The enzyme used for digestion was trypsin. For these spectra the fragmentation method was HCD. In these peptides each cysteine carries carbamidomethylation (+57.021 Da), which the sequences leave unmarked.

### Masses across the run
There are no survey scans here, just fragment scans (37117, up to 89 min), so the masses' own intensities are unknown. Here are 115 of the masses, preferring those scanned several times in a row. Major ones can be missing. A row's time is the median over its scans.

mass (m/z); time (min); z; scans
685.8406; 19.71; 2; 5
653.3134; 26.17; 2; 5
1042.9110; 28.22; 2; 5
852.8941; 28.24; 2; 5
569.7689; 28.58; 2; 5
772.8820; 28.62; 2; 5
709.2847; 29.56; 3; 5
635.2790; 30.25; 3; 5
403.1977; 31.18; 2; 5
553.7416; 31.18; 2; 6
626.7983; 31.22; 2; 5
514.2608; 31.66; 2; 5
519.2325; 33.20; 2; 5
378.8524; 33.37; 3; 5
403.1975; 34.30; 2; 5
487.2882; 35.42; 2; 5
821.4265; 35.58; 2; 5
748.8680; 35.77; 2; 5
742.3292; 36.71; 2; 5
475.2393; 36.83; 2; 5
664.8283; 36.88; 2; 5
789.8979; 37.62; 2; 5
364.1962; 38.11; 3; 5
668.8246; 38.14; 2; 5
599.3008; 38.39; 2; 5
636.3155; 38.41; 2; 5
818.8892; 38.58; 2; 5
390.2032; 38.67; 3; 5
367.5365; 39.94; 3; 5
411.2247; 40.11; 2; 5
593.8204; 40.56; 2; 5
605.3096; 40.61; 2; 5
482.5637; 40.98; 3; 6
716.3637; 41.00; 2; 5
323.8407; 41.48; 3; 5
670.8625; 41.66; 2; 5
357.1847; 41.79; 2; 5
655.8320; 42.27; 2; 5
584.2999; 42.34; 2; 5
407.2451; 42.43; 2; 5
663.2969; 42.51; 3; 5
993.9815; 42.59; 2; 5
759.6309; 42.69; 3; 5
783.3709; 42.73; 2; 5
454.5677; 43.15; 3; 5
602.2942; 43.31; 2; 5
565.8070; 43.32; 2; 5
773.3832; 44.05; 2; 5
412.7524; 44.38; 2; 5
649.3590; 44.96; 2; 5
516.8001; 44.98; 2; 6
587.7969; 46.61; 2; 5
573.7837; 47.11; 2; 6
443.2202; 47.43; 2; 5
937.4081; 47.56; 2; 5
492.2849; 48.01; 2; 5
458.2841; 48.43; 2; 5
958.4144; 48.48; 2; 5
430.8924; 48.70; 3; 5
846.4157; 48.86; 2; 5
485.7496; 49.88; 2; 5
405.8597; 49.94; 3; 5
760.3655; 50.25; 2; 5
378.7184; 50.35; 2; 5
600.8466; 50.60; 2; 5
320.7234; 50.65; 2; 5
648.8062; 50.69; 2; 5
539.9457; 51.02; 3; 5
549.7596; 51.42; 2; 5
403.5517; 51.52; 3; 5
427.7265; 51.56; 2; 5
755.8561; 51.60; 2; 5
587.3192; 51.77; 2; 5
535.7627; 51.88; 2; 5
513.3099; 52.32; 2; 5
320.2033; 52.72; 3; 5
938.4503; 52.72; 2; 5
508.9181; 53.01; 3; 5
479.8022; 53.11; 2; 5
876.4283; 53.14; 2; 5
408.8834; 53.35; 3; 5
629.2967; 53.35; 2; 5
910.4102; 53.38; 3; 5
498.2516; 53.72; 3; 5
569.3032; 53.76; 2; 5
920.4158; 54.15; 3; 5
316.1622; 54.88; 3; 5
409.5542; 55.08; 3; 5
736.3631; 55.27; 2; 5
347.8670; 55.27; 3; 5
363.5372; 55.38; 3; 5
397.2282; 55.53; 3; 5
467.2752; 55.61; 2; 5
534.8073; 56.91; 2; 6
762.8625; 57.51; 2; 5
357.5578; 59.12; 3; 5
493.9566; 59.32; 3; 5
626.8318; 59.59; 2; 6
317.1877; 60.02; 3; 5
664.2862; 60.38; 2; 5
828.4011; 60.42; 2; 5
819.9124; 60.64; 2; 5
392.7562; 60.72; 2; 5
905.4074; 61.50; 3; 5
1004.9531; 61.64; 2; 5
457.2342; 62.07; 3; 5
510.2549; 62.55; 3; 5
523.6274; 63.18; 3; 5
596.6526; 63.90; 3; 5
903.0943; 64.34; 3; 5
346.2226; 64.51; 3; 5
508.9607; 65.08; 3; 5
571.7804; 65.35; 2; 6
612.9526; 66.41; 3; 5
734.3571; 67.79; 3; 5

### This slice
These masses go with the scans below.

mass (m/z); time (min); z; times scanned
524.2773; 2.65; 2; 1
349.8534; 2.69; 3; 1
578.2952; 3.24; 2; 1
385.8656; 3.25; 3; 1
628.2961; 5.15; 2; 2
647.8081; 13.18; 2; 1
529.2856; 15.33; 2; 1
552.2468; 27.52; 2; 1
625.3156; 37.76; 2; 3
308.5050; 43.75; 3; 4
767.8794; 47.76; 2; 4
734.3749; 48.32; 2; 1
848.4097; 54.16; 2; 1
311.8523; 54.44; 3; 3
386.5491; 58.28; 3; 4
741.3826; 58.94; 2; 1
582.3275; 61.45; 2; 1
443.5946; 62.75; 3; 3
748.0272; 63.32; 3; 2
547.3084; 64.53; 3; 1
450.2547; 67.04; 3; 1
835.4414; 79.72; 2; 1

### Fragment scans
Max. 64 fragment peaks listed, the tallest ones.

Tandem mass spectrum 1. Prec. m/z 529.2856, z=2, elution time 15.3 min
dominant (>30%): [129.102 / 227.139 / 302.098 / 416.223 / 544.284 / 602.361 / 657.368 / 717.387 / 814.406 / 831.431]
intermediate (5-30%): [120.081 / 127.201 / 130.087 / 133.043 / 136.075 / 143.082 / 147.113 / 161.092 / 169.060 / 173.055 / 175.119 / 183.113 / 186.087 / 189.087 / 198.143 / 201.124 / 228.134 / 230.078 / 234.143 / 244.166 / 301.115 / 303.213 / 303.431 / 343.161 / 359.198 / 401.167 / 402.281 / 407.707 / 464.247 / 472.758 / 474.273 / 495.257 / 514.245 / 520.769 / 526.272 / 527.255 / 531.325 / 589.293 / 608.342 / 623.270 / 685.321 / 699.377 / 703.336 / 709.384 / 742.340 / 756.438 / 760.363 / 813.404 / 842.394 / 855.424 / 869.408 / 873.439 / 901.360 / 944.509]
Ion assignments: 147.113 is y1 | 303.213 is y2 | 402.281 is y3 | 531.325 is y4 | 602.361 is y5 | 717.387 is y6 | 359.198 is y6++ | 831.431 is y7 | 416.223 is y7++ | 944.509 is y8 | 472.758 is y8++ | 227.139 is b2 | 129.102 is y1-H2O | 130.087 is y1-NH3 | 699.377 is y6-H2O | 814.406 is y7-NH3 | 407.707 is y7-NH3++ | 464.247 is y8-NH3++ | 520.769 is precursor-NH3++ | 228.134 is internal LN | 230.078 is internal ND | 301.115 is internal NDA | 343.161 is internal LND
Best candidate: [+42.0106]-ALNDAEVRK (prob. 99%)

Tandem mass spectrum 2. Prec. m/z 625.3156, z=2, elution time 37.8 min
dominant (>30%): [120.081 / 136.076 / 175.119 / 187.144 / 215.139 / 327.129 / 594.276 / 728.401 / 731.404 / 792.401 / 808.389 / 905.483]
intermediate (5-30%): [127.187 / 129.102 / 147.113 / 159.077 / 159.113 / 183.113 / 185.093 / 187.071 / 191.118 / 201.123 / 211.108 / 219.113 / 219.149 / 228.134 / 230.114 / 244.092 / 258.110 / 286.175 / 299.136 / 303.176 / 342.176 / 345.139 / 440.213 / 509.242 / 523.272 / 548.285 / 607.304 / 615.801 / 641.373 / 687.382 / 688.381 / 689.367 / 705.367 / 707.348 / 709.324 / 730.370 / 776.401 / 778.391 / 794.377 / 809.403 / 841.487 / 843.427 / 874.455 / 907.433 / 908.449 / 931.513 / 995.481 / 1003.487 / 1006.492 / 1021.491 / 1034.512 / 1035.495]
Ion assignments: 175.119 is y1 | 705.367 is y6 | 792.401 is y7 | 905.483 is y8 | 187.071 is b2 | 244.092 is b3 | 345.139 is b4 | 641.373 is y6-CH4SO | 728.401 is y7-CH4SO | 841.487 is y8-CH4SO | 523.272 is y10-H2O++ | 327.129 is b4-H2O | 440.213 is b5-H2O | 159.077 is a2 | 230.114 is internal AGT
Best candidate: DAGTISGM[+15.9949]NVLR (prob. 90%)

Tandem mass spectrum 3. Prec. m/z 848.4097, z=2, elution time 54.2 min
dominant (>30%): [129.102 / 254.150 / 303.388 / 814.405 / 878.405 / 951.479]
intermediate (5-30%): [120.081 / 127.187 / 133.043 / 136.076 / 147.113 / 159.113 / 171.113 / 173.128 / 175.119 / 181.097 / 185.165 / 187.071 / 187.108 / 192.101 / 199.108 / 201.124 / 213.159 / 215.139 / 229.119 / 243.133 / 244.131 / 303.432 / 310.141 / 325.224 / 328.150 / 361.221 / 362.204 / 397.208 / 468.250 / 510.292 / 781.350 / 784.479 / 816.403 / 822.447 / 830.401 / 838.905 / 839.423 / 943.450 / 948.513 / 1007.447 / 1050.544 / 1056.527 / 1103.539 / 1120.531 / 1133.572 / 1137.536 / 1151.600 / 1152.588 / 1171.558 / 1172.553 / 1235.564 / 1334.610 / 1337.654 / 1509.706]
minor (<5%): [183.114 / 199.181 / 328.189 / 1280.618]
Ion assignments: 147.113 is y1 | 362.204 is y4 | 822.447 is y8 | 951.479 is y9 | 1050.544 is y10 | 1151.600 is y11 | 1280.618 is y12 | 1337.654 is y13 | 1509.706 is y15 | 187.108 is b2 | 244.131 is b3 | 1235.564 is b12 | 1334.610 is b13 | 129.102 is y1-H2O | 201.124 is y2-NH3 | 1133.572 is y11-H2O | 159.113 is a2 | 120.081 is Imm-F
Best candidate: SVGDGETVEFDVVSGAK (prob. 99%)

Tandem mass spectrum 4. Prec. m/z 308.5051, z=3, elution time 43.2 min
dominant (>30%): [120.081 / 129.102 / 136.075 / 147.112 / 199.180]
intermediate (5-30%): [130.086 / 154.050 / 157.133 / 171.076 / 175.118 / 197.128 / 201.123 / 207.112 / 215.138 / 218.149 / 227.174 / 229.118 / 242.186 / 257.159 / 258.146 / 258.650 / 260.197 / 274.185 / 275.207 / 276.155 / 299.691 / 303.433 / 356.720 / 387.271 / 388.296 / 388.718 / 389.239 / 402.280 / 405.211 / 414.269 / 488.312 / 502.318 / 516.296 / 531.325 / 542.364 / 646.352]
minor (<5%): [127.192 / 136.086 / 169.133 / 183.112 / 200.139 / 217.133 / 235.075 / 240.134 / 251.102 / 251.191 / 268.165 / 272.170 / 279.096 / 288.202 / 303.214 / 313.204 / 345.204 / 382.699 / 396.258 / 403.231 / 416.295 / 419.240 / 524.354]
Ion assignments: no ion series assigned
Best candidate: unknown

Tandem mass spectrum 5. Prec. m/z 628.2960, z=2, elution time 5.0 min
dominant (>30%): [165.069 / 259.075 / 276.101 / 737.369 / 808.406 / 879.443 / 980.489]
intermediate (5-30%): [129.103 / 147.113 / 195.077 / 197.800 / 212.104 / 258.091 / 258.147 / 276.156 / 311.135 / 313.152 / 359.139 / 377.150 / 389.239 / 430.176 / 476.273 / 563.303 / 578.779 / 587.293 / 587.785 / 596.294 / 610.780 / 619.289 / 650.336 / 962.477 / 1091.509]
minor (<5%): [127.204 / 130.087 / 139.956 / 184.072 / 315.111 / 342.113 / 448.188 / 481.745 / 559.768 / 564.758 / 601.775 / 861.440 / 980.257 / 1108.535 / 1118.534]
Ion assignments: 147.113 is y1 | 276.156 is y2 | 389.239 is y3 | 476.273 is y4 | 563.303 is y5 | 650.336 is y6 | 737.369 is y7 | 808.406 is y8 | 879.443 is y9 | 980.489 is y10 | 276.101 is b2 | 377.150 is b3 | 448.188 is b4 | 129.103 is y1-H2O | 130.087 is y1-NH3 | 258.147 is y2-H2O | 861.440 is y9-H2O | 962.477 is y10-H2O | 481.745 is y10-H2O++ | 1091.509 is y11-NH3 | 212.104 is b2-CH4SO | 258.091 is b2-H2O | 259.075 is b2-NH3 | 313.152 is b3-CH4SO | 359.139 is b3-H2O | 430.176 is b4-H2O | 596.294 is precursor-CH4SO++ | 619.289 is precursor-H2O++
Best candidate: M[+15.9949]QTAASSSSLEK (prob. 99%)

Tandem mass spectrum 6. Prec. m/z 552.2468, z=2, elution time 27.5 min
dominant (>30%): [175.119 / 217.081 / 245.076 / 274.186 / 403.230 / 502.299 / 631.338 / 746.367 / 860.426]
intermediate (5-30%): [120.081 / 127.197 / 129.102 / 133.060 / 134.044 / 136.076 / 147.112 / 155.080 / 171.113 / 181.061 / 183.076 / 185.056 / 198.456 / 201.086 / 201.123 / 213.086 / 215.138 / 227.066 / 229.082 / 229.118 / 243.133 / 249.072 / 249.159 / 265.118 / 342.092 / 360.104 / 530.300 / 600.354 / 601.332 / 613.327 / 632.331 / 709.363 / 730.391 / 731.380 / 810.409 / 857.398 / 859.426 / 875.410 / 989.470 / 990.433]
Ion assignments: 175.119 is y1 | 274.186 is y2 | 403.230 is y3 | 502.299 is y4 | 631.338 is y5 | 746.367 is y6 | 875.410 is y7 | 990.433 is y8 | 229.082 is b2 | 613.327 is y5-H2O | 857.398 is y7-H2O | 201.086 is a2 | 201.123 is internal EV-CO | 217.081 is internal DE-CO | 227.066 is internal DE-H2O | 229.118 is internal EV | 245.076 is internal DE | 342.092 is internal DED-H2O | 360.104 is internal DED
Best candidate: [+42.0106]-ADEDEVEVR (prob. 99%)

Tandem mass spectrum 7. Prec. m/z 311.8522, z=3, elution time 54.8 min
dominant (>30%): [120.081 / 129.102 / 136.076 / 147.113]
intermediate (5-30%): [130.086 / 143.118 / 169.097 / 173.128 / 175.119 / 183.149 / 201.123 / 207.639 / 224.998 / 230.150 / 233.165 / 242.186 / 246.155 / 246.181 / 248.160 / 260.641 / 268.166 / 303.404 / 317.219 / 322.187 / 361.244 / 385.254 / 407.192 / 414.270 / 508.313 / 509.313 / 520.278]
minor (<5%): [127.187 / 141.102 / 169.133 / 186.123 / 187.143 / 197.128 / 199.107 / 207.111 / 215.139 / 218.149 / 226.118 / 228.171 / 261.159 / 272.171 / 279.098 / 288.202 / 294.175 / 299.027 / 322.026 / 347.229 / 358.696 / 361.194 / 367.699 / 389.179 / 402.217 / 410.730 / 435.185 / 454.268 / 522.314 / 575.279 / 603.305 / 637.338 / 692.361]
Ion assignments: 147.113 is y1 | 246.181 is y2 | 317.219 is y3 | 414.270 is y4 | 207.639 is y4++ | 692.361 is y6 | 410.730 is y7++ | 242.186 is b2 | 520.278 is b4 | 260.641 is b4++ | 129.102 is y1-H2O | 130.086 is y1-NH3 | 228.171 is y2-H2O | 402.217 is y7-NH3++ | 268.166 is internal PAV | 407.192 is internal KYD | 136.076 is Imm-Y
Best candidate: IKYDPAVK (prob. 99%)

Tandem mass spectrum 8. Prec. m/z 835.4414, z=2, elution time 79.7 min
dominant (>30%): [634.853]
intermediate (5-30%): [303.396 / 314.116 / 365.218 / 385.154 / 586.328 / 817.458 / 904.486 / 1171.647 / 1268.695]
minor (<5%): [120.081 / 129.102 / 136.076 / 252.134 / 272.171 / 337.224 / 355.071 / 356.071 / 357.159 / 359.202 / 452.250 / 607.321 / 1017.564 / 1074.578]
Ion assignments: 272.171 is y2 | 359.202 is y3 | 607.321 is y5 | 817.458 is y7 | 904.486 is y8 | 1017.564 is y9 | 1074.578 is y10 | 1171.647 is y11 | 586.328 is y11++ | 1268.695 is y12 | 634.853 is y12++ | 252.134 is internal PPG | 365.218 is internal PPGI | 452.250 is internal PPGIS | 120.081 is Imm-F
Best candidate: CLGAPPGISPITFSPR (prob. 99%)

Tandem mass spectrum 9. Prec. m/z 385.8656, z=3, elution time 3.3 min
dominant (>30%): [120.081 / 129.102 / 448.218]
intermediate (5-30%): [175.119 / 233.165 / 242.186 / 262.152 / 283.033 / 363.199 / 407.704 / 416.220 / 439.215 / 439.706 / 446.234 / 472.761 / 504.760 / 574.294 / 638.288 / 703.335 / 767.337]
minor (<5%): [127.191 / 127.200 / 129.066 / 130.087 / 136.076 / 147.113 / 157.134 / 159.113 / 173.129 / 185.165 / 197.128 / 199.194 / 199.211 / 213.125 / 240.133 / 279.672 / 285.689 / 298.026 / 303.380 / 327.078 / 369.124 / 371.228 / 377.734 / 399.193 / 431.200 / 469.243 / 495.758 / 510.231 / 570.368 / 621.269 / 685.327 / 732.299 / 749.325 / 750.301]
Ion assignments: 175.119 is y1 | 262.152 is y2 | 363.199 is y3 | 510.231 is y4 | 638.288 is y5 | 767.337 is y6 | 448.218 is y7++ | 504.760 is y8++ | 446.234 is y4-CH4SO | 574.294 is y5-CH4SO | 621.269 is y5-NH3 | 703.335 is y6-CH4SO | 749.325 is y6-H2O | 750.301 is y6-NH3 | 416.220 is y7-CH4SO++ | 439.706 is y7-NH3++ | 472.761 is y8-CH4SO++ | 495.758 is y8-H2O++ | 439.215 is b7-NH3++ | 233.165 is a2 | 242.186 is internal IK | 371.228 is internal IKE | 120.081 is Imm-F
Best candidate: FIKEQM[+15.9949]TSR (prob. 99%)

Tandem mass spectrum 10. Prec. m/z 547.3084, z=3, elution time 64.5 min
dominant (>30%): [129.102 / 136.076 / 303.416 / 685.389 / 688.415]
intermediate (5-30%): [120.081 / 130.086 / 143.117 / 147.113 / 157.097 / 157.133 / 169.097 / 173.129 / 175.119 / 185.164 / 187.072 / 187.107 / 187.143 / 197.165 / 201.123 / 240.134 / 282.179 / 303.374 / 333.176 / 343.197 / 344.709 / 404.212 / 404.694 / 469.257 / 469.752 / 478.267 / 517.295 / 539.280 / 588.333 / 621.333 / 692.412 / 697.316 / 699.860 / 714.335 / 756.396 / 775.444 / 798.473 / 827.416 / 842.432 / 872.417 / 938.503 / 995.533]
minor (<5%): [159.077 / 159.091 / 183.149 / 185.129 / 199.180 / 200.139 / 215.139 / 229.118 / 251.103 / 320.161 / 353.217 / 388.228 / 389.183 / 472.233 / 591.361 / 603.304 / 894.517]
Ion assignments: 147.113 is y1 | 333.176 is y3 | 404.212 is y4 | 517.295 is y5 | 588.333 is y6 | 685.389 is y7 | 343.197 is y7++ | 798.473 is y8 | 699.860 is y13++ | 756.396 is y14++ | 472.233 is b4 | 714.335 is b6 | 842.432 is b7 | 478.267 is b8++ | 129.102 is y1-H2O | 130.086 is y1-NH3 | 697.316 is b6-NH3 | 938.503 is b8-NH3 | 469.257 is b8-H2O++ | 469.752 is b8-NH3++ | 282.179 is internal IPA | 353.217 is internal PALA | 539.280 is internal PALAGE
Best candidate: KIDDNQKIPALAGEK (prob. 99%)

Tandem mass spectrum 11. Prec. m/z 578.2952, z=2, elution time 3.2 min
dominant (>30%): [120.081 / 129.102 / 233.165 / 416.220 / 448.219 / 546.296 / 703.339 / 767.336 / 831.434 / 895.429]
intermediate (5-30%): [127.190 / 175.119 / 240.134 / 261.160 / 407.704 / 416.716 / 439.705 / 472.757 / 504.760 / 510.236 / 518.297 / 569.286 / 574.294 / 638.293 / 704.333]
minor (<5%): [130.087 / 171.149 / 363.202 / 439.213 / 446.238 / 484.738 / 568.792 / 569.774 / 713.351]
Same neutral mass as scan 9, in a different charge state and at about the same time. The peaks in common include that scan's y1, y3, y4, y5, y6, y7++ and y8++.
Ion assignments: 175.119 is y1 | 363.202 is y3 | 510.236 is y4 | 638.293 is y5 | 767.336 is y6 | 895.429 is y7 | 448.219 is y7++ | 504.760 is y8++ | 261.160 is b2 | 518.297 is b4 | 446.238 is y4-CH4SO | 574.294 is y5-CH4SO | 703.339 is y6-CH4SO | 831.434 is y7-CH4SO | 416.220 is y7-CH4SO++ | 439.705 is y7-NH3++ | 439.213 is b7-NH3++ | 233.165 is a2 | 546.296 is precursor-CH4SO++ | 569.286 is precursor-H2O++ | 120.081 is Imm-F
Best candidate: FIKEQM[+15.9949]TSR (prob. 99%)

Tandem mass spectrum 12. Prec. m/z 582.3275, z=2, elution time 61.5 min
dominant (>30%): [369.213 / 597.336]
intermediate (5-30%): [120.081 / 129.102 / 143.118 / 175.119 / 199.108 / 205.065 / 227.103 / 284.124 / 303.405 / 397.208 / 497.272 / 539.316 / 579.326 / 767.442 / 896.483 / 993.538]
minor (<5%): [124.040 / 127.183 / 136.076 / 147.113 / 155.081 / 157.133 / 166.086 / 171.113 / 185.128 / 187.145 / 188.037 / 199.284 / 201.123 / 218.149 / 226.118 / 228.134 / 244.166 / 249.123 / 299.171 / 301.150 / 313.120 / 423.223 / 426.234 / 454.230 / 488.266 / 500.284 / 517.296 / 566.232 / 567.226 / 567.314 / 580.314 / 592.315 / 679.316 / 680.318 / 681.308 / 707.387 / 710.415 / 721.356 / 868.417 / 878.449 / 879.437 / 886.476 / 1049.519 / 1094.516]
Ion assignments: 175.119 is y1 | 500.284 is y4 | 597.336 is y5 | 299.171 is y5++ | 710.415 is y6 | 767.442 is y7 | 896.483 is y8 | 993.538 is y9 | 497.272 is y9++ | 171.113 is b2 | 397.208 is b4 | 454.230 is b5 | 567.314 is b6 | 579.326 is y5-H2O | 580.314 is y5-NH3 | 488.266 is y9-H2O++ | 143.118 is a2 | 369.213 is a4 | 426.234 is a5 | 539.316 is a6 | 199.108 is internal PE-CO | 227.103 is internal PE | 284.124 is internal PEG | 423.223 is internal PPLD
Best candidate: GLPEGIPPLDR (prob. 99%)

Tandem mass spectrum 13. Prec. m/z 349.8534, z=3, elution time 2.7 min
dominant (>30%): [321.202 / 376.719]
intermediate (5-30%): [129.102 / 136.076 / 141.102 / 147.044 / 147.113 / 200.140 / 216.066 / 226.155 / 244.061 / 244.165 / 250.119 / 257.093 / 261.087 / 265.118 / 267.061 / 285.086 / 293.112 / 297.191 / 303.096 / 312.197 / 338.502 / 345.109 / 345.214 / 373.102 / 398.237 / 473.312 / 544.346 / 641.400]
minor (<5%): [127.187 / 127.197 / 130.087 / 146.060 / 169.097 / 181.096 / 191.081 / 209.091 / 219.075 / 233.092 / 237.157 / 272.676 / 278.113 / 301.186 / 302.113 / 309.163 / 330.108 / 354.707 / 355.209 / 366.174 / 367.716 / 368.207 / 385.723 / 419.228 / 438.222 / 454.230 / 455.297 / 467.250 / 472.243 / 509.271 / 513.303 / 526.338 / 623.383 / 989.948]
Ion assignments: 147.113 is y1 | 244.165 is y2 | 345.214 is y3 | 473.312 is y4 | 237.157 is y4++ | 544.346 is y5 | 272.676 is y5++ | 641.400 is y6 | 321.202 is y6++ | 385.723 is y7++ | 467.250 is y8++ | 278.113 is b2 | 129.102 is y1-H2O | 130.087 is y1-NH3 | 226.155 is y2-H2O | 455.297 is y4-H2O | 526.338 is y5-H2O | 623.383 is y6-H2O | 312.197 is y6-H2O++ | 376.719 is y7-H2O++ | 261.087 is b2-NH3 | 250.119 is a2 | 141.102 is internal PA-CO | 169.097 is internal PA | 200.140 is internal AK | 265.118 is internal YE-CO | 293.112 is internal YE | 297.191 is internal PAK | 301.186 is internal AKT | 398.237 is internal PAKT | 136.076 is Imm-Y
Best candidate: NYEPAKTPK (prob. 99%)

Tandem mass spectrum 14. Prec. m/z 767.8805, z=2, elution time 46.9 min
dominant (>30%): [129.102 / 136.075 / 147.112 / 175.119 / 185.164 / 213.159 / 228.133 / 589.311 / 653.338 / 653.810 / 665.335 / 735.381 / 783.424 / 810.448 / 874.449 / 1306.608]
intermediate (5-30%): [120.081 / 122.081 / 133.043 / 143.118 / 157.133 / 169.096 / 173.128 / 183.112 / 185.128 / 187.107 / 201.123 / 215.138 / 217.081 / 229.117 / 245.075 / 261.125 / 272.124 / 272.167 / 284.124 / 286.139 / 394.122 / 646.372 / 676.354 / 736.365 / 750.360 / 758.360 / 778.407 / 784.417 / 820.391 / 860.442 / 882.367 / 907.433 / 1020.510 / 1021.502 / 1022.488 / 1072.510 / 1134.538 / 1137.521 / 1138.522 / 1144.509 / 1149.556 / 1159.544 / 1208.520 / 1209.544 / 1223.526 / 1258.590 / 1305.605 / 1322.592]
Ion assignments: 175.119 is y1 | 676.354 is y6 | 820.391 is y8 | 907.433 is y9 | 1208.520 is y12 | 213.159 is b2 | 1159.544 is b12 | 185.164 is a2 | 735.381 is precursor-CH4SO++
Best candidate: IVLGDESGSPGM[+15.9949]LSR at M+1 (prob. 75%); alternatively IVLGDESGSP[+15.9949]GMLSR at M+1 (prob. 25%)

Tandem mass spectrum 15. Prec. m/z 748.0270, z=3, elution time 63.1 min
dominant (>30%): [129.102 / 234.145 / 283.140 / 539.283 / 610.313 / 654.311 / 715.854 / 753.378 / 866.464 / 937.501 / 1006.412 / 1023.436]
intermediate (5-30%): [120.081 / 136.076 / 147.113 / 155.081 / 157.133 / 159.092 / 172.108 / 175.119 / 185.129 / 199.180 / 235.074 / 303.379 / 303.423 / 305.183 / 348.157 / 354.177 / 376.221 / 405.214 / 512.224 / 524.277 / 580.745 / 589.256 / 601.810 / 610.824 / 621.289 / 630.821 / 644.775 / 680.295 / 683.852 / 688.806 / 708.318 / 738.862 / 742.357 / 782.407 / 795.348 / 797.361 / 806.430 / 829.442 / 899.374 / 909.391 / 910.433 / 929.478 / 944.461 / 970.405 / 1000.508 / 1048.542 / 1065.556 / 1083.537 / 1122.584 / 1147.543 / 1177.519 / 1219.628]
Ion assignments: 147.113 is y1 | 234.145 is y2 | 305.183 is y3 | 376.221 is y4 | 539.283 is y5 | 654.311 is y6 | 753.378 is y7 | 866.464 is y8 | 937.501 is y9 | 1065.556 is y10 | 1122.584 is y11 | 1219.628 is y12 | 610.313 is y12++ | 405.214 is b3 | 621.289 is b5 | 708.318 is b6 | 795.348 is b7 | 909.391 is b8 | 1023.436 is b9 | 512.224 is b9++ | 1177.519 is b11 | 589.256 is b11++ | 688.806 is b13++ | 129.102 is y1-H2O | 1048.542 is y10-NH3 | 524.277 is y10-H2O++ | 601.810 is y12-NH3++ | 715.854 is y14-NH3++ | 910.433 is y18-H2O++ | 1006.412 is b9-NH3 | 580.745 is b11-NH3++ | 644.775 is b12-NH3++ | 680.295 is b13-NH3++ | 742.357 is precursor-NH3+++ | 155.081 is internal PG | 157.133 is internal AI-CO | 185.129 is internal AI | 283.140 is internal PGQ | 354.177 is internal PGQA | 120.081 is Imm-F | 136.076 is Imm-Y
Best candidate: KFESESSNNPGQAIVDYAASK (prob. 99%)

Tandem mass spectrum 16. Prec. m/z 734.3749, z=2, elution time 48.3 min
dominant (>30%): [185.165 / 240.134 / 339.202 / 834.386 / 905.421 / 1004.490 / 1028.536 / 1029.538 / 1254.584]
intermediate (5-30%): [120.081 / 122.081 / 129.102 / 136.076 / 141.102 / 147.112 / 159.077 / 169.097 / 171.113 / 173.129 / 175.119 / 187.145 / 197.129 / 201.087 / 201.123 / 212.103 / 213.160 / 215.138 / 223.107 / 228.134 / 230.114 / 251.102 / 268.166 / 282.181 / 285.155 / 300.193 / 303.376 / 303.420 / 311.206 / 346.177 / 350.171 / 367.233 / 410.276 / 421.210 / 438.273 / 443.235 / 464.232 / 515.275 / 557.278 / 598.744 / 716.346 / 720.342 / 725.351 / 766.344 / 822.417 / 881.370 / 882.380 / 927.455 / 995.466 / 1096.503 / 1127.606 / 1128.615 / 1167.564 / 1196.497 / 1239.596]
Ion assignments: 175.119 is y1 | 443.235 is y4 | 557.278 is y5 | 720.342 is y6 | 834.386 is y7 | 905.421 is y8 | 1004.490 is y9 | 1254.584 is y11 | 213.160 is b2 | 300.193 is b3 | 282.181 is b3-H2O | 185.165 is a2 | 285.155 is internal VAN | 350.171 is internal SYV | 421.210 is internal SYVA | 136.076 is Imm-Y
Best candidate: VLSYVANYNPNGR at M+1 (prob. 99%)

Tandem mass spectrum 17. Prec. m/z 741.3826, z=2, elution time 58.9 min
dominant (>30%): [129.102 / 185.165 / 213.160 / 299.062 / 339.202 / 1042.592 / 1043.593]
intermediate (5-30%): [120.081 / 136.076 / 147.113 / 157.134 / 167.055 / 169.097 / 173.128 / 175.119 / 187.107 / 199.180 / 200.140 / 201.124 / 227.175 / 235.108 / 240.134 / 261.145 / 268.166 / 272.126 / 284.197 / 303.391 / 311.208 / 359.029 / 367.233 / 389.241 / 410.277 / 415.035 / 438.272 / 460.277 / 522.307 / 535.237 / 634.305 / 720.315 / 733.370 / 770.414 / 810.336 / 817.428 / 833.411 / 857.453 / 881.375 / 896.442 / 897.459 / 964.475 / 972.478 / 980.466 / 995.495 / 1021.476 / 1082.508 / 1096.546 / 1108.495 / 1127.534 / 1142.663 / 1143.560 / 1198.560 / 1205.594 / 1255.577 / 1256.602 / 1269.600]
Ion assignments: 261.145 is y2 | 389.241 is y3 | 460.277 is y4 | 817.428 is y7 | 964.475 is y8 | 1127.534 is y9 | 1198.560 is y10 | 1269.600 is y11 | 213.160 is b2 | 284.197 is b3 | 185.165 is a2 | 136.076 is Imm-Y
Best candidate: VLAAYM[+15.9949]EEVAKIE (prob. 99%)

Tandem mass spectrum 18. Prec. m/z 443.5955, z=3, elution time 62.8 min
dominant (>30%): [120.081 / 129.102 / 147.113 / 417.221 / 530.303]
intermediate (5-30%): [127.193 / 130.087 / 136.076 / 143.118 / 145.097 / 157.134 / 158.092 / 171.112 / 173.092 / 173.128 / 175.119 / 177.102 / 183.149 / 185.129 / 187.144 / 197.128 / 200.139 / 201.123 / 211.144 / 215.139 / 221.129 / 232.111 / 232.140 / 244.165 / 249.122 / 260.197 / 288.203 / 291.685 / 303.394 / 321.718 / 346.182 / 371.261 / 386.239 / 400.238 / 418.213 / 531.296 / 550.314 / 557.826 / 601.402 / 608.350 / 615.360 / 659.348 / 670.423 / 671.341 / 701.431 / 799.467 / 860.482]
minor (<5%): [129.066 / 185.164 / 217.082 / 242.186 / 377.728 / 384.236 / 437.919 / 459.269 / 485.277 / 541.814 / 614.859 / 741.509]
Ion assignments: 175.119 is y1 | 232.140 is y2 | 346.182 is y3 | 417.221 is y4 | 530.303 is y5 | 659.348 is y6 | 550.314 is y10++ | 670.423 is b6 | 799.467 is b7 | 400.238 is b7++ | 158.092 is y1-NH3 | 291.685 is b5-NH3++ | 437.919 is precursor-NH3+++
Best candidate: TKK[+14.0157]LNAEIANGR (prob. 30%); alternatively TKK[+14.0157]LNAELANGR (prob. 30%); alternatively TK[+14.0157]KLNAEIANGR (prob. 30%)

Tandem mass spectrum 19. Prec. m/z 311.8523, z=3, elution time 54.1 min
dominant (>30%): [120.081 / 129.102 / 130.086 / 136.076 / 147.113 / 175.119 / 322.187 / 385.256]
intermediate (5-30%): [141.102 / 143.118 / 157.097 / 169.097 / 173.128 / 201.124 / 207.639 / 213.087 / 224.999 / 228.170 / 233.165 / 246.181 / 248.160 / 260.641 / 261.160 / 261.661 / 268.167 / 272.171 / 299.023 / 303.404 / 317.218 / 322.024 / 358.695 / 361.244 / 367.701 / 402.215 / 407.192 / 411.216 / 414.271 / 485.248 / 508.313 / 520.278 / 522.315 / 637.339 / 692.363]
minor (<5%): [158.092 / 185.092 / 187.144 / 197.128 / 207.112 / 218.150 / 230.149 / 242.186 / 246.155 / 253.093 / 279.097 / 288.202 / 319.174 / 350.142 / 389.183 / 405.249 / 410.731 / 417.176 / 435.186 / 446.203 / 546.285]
Same precursor as scan 7. Recurring here: that scan's b4++, y1, y2, y3, y4, y4++, y6 and y7++.
Ion assignments: 147.113 is y1 | 246.181 is y2 | 317.218 is y3 | 414.271 is y4 | 207.639 is y4++ | 692.363 is y6 | 410.731 is y7++ | 242.186 is b2 | 405.249 is b3 | 520.278 is b4 | 260.641 is b4++ | 129.102 is y1-H2O | 130.086 is y1-NH3 | 228.170 is y2-H2O | 402.215 is y7-NH3++ | 268.167 is internal PAV | 407.192 is internal KYD | 136.076 is Imm-Y
Best candidate: IKYDPAVK (prob. 99%)

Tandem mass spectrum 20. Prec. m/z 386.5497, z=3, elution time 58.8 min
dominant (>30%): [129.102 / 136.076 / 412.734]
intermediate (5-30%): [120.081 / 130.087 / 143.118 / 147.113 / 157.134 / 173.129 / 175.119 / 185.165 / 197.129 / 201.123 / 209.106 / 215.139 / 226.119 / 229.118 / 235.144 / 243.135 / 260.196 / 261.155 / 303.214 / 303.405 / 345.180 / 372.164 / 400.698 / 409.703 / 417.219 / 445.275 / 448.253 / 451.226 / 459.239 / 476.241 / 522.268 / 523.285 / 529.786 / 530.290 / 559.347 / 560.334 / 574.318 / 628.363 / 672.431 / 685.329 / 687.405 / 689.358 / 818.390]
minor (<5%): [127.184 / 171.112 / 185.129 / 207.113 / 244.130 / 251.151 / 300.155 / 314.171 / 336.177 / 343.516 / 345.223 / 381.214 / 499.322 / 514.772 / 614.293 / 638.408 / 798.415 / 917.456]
Ion assignments: 147.113 is y1 | 261.155 is y2 | 445.275 is y4 | 574.318 is y5 | 687.405 is y6 | 412.734 is y7++ | 448.253 is y8++ | 529.786 is y9++ | 129.102 is y1-H2O | 130.087 is y1-NH3 | 244.130 is y2-NH3 | 235.144 is a2 | 314.171 is internal IEA | 372.164 is internal YAH | 451.226 is internal AHIE | 136.076 is Imm-Y
Best candidate: VYAHIEAINK (prob. 99%)

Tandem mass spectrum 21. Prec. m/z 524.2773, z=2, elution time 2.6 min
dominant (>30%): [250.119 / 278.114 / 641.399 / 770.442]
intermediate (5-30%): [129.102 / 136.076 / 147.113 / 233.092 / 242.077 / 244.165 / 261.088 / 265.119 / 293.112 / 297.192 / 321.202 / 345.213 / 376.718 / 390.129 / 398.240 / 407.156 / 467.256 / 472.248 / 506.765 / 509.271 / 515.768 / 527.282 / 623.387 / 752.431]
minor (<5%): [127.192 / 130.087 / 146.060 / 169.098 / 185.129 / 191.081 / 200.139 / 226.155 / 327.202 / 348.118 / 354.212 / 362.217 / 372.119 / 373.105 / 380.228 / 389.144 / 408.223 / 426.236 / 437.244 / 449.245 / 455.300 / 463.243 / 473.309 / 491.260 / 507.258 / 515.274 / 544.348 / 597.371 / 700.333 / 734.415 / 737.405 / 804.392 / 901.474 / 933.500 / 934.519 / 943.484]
The same neutral mass as scan 13, at another charge and at about the same time. Recurring here: that scan's y1, y2, y3, y4, y5, y6, y6++ and y8++.
Ion assignments: 147.113 is y1 | 244.165 is y2 | 345.213 is y3 | 473.309 is y4 | 544.348 is y5 | 641.399 is y6 | 321.202 is y6++ | 770.442 is y7 | 933.500 is y8 | 467.256 is y8++ | 278.114 is b2 | 407.156 is b3 | 804.392 is b7 | 129.102 is y1-H2O | 130.087 is y1-NH3 | 226.155 is y2-H2O | 327.202 is y3-H2O | 455.300 is y4-H2O | 623.387 is y6-H2O | 752.431 is y7-H2O | 376.718 is y7-H2O++ | 261.088 is b2-NH3 | 389.144 is b3-H2O | 390.129 is b3-NH3 | 250.119 is a2 | 515.274 is precursor-H2O++ | 515.768 is precursor-NH3++ | 169.098 is internal PA | 200.139 is internal AK | 265.119 is internal YE-CO | 293.112 is internal YE | 297.192 is internal PAK | 398.240 is internal PAKT | 426.236 is internal EPAK | 136.076 is Imm-Y
Best candidate: NYEPAKTPK (prob. 99%)

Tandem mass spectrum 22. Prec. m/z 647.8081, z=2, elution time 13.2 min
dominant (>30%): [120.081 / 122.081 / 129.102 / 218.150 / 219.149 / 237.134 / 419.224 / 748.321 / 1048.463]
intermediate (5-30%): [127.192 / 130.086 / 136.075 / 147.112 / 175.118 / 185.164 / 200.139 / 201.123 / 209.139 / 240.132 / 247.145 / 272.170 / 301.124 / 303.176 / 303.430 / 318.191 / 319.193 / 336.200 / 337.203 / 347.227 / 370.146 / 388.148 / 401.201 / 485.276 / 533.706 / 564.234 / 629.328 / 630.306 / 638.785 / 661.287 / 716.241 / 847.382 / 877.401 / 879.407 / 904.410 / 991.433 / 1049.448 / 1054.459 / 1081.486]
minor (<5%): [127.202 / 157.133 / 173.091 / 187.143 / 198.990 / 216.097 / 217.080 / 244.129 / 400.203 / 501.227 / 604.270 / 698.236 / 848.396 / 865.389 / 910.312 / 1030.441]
Ion assignments: 175.118 is y1 | 303.176 is y3 | 604.270 is y6 | 661.287 is y7 | 748.321 is y8 | 847.382 is y9 | 904.410 is y10 | 991.433 is y11 | 1048.463 is y12 | 247.145 is b2 | 877.401 is b10 | 1049.448 is b12 | 1030.441 is y12-H2O | 219.149 is a2 | 244.129 is internal VGS | 120.081 is Imm-F
Best candidate: FVGSGVSGGEDGAR (prob. 99%)

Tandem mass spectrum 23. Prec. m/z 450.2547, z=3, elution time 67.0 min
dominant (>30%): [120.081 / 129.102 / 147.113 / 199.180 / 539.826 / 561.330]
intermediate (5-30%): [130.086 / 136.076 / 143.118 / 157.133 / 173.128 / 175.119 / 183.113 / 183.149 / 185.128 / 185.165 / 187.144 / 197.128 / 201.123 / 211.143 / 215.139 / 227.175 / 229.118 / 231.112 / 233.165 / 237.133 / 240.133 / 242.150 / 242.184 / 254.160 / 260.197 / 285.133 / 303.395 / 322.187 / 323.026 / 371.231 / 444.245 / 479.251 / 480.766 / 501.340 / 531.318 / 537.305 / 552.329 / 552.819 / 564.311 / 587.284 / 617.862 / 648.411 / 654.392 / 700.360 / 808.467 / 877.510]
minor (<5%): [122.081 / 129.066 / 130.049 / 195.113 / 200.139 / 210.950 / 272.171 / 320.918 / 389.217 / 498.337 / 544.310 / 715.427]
Ion assignments: 147.113 is y1 | 260.197 is y2 | 501.340 is y4 | 648.411 is y5 | 242.184 is b2 | 371.231 is b3 | 700.360 is b6 | 129.102 is y1-H2O | 130.086 is y1-NH3 | 444.245 is precursor-NH3+++ | 389.217 is internal FLQ | 120.081 is Imm-F
Best candidate: LKEEEAFLQLK at M+1 (prob. 99%)

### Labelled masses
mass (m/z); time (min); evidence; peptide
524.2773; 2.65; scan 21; NYEPAKTPK
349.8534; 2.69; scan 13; NYEPAKTPK
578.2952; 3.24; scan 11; FIKEQM[+15.9949]TSR
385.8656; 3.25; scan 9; FIKEQM[+15.9949]TSR
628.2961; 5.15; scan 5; M[+15.9949]QTAASSSSLEK
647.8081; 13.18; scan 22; FVGSGVSGGEDGAR
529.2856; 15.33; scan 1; [+42.0106]-ALNDAEVRK
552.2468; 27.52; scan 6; [+42.0106]-ADEDEVEVR
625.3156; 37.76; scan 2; DAGTISGM[+15.9949]NVLR
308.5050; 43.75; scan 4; unassigned
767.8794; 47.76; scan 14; IVLGDESGSPGM[+15.9949]LSR at M+1 (site uncertain)
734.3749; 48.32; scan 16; VLSYVANYNPNGR at M+1
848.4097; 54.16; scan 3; SVGDGETVEFDVVSGAK
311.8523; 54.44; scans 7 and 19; IKYDPAVK
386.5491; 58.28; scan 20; VYAHIEAINK
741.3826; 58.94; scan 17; VLAAYM[+15.9949]EEVAKIE
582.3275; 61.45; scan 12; GLPEGIPPLDR
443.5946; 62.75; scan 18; TKK[+14.0157]LNAEIANGR (site uncertain)
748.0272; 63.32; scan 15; KFESESSNNPGQAIVDYAASK
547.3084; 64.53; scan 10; KIDDNQKIPALAGEK
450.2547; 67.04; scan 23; LKEEEAFLQLK at M+1
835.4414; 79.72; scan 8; CLGAPPGISPITFSPR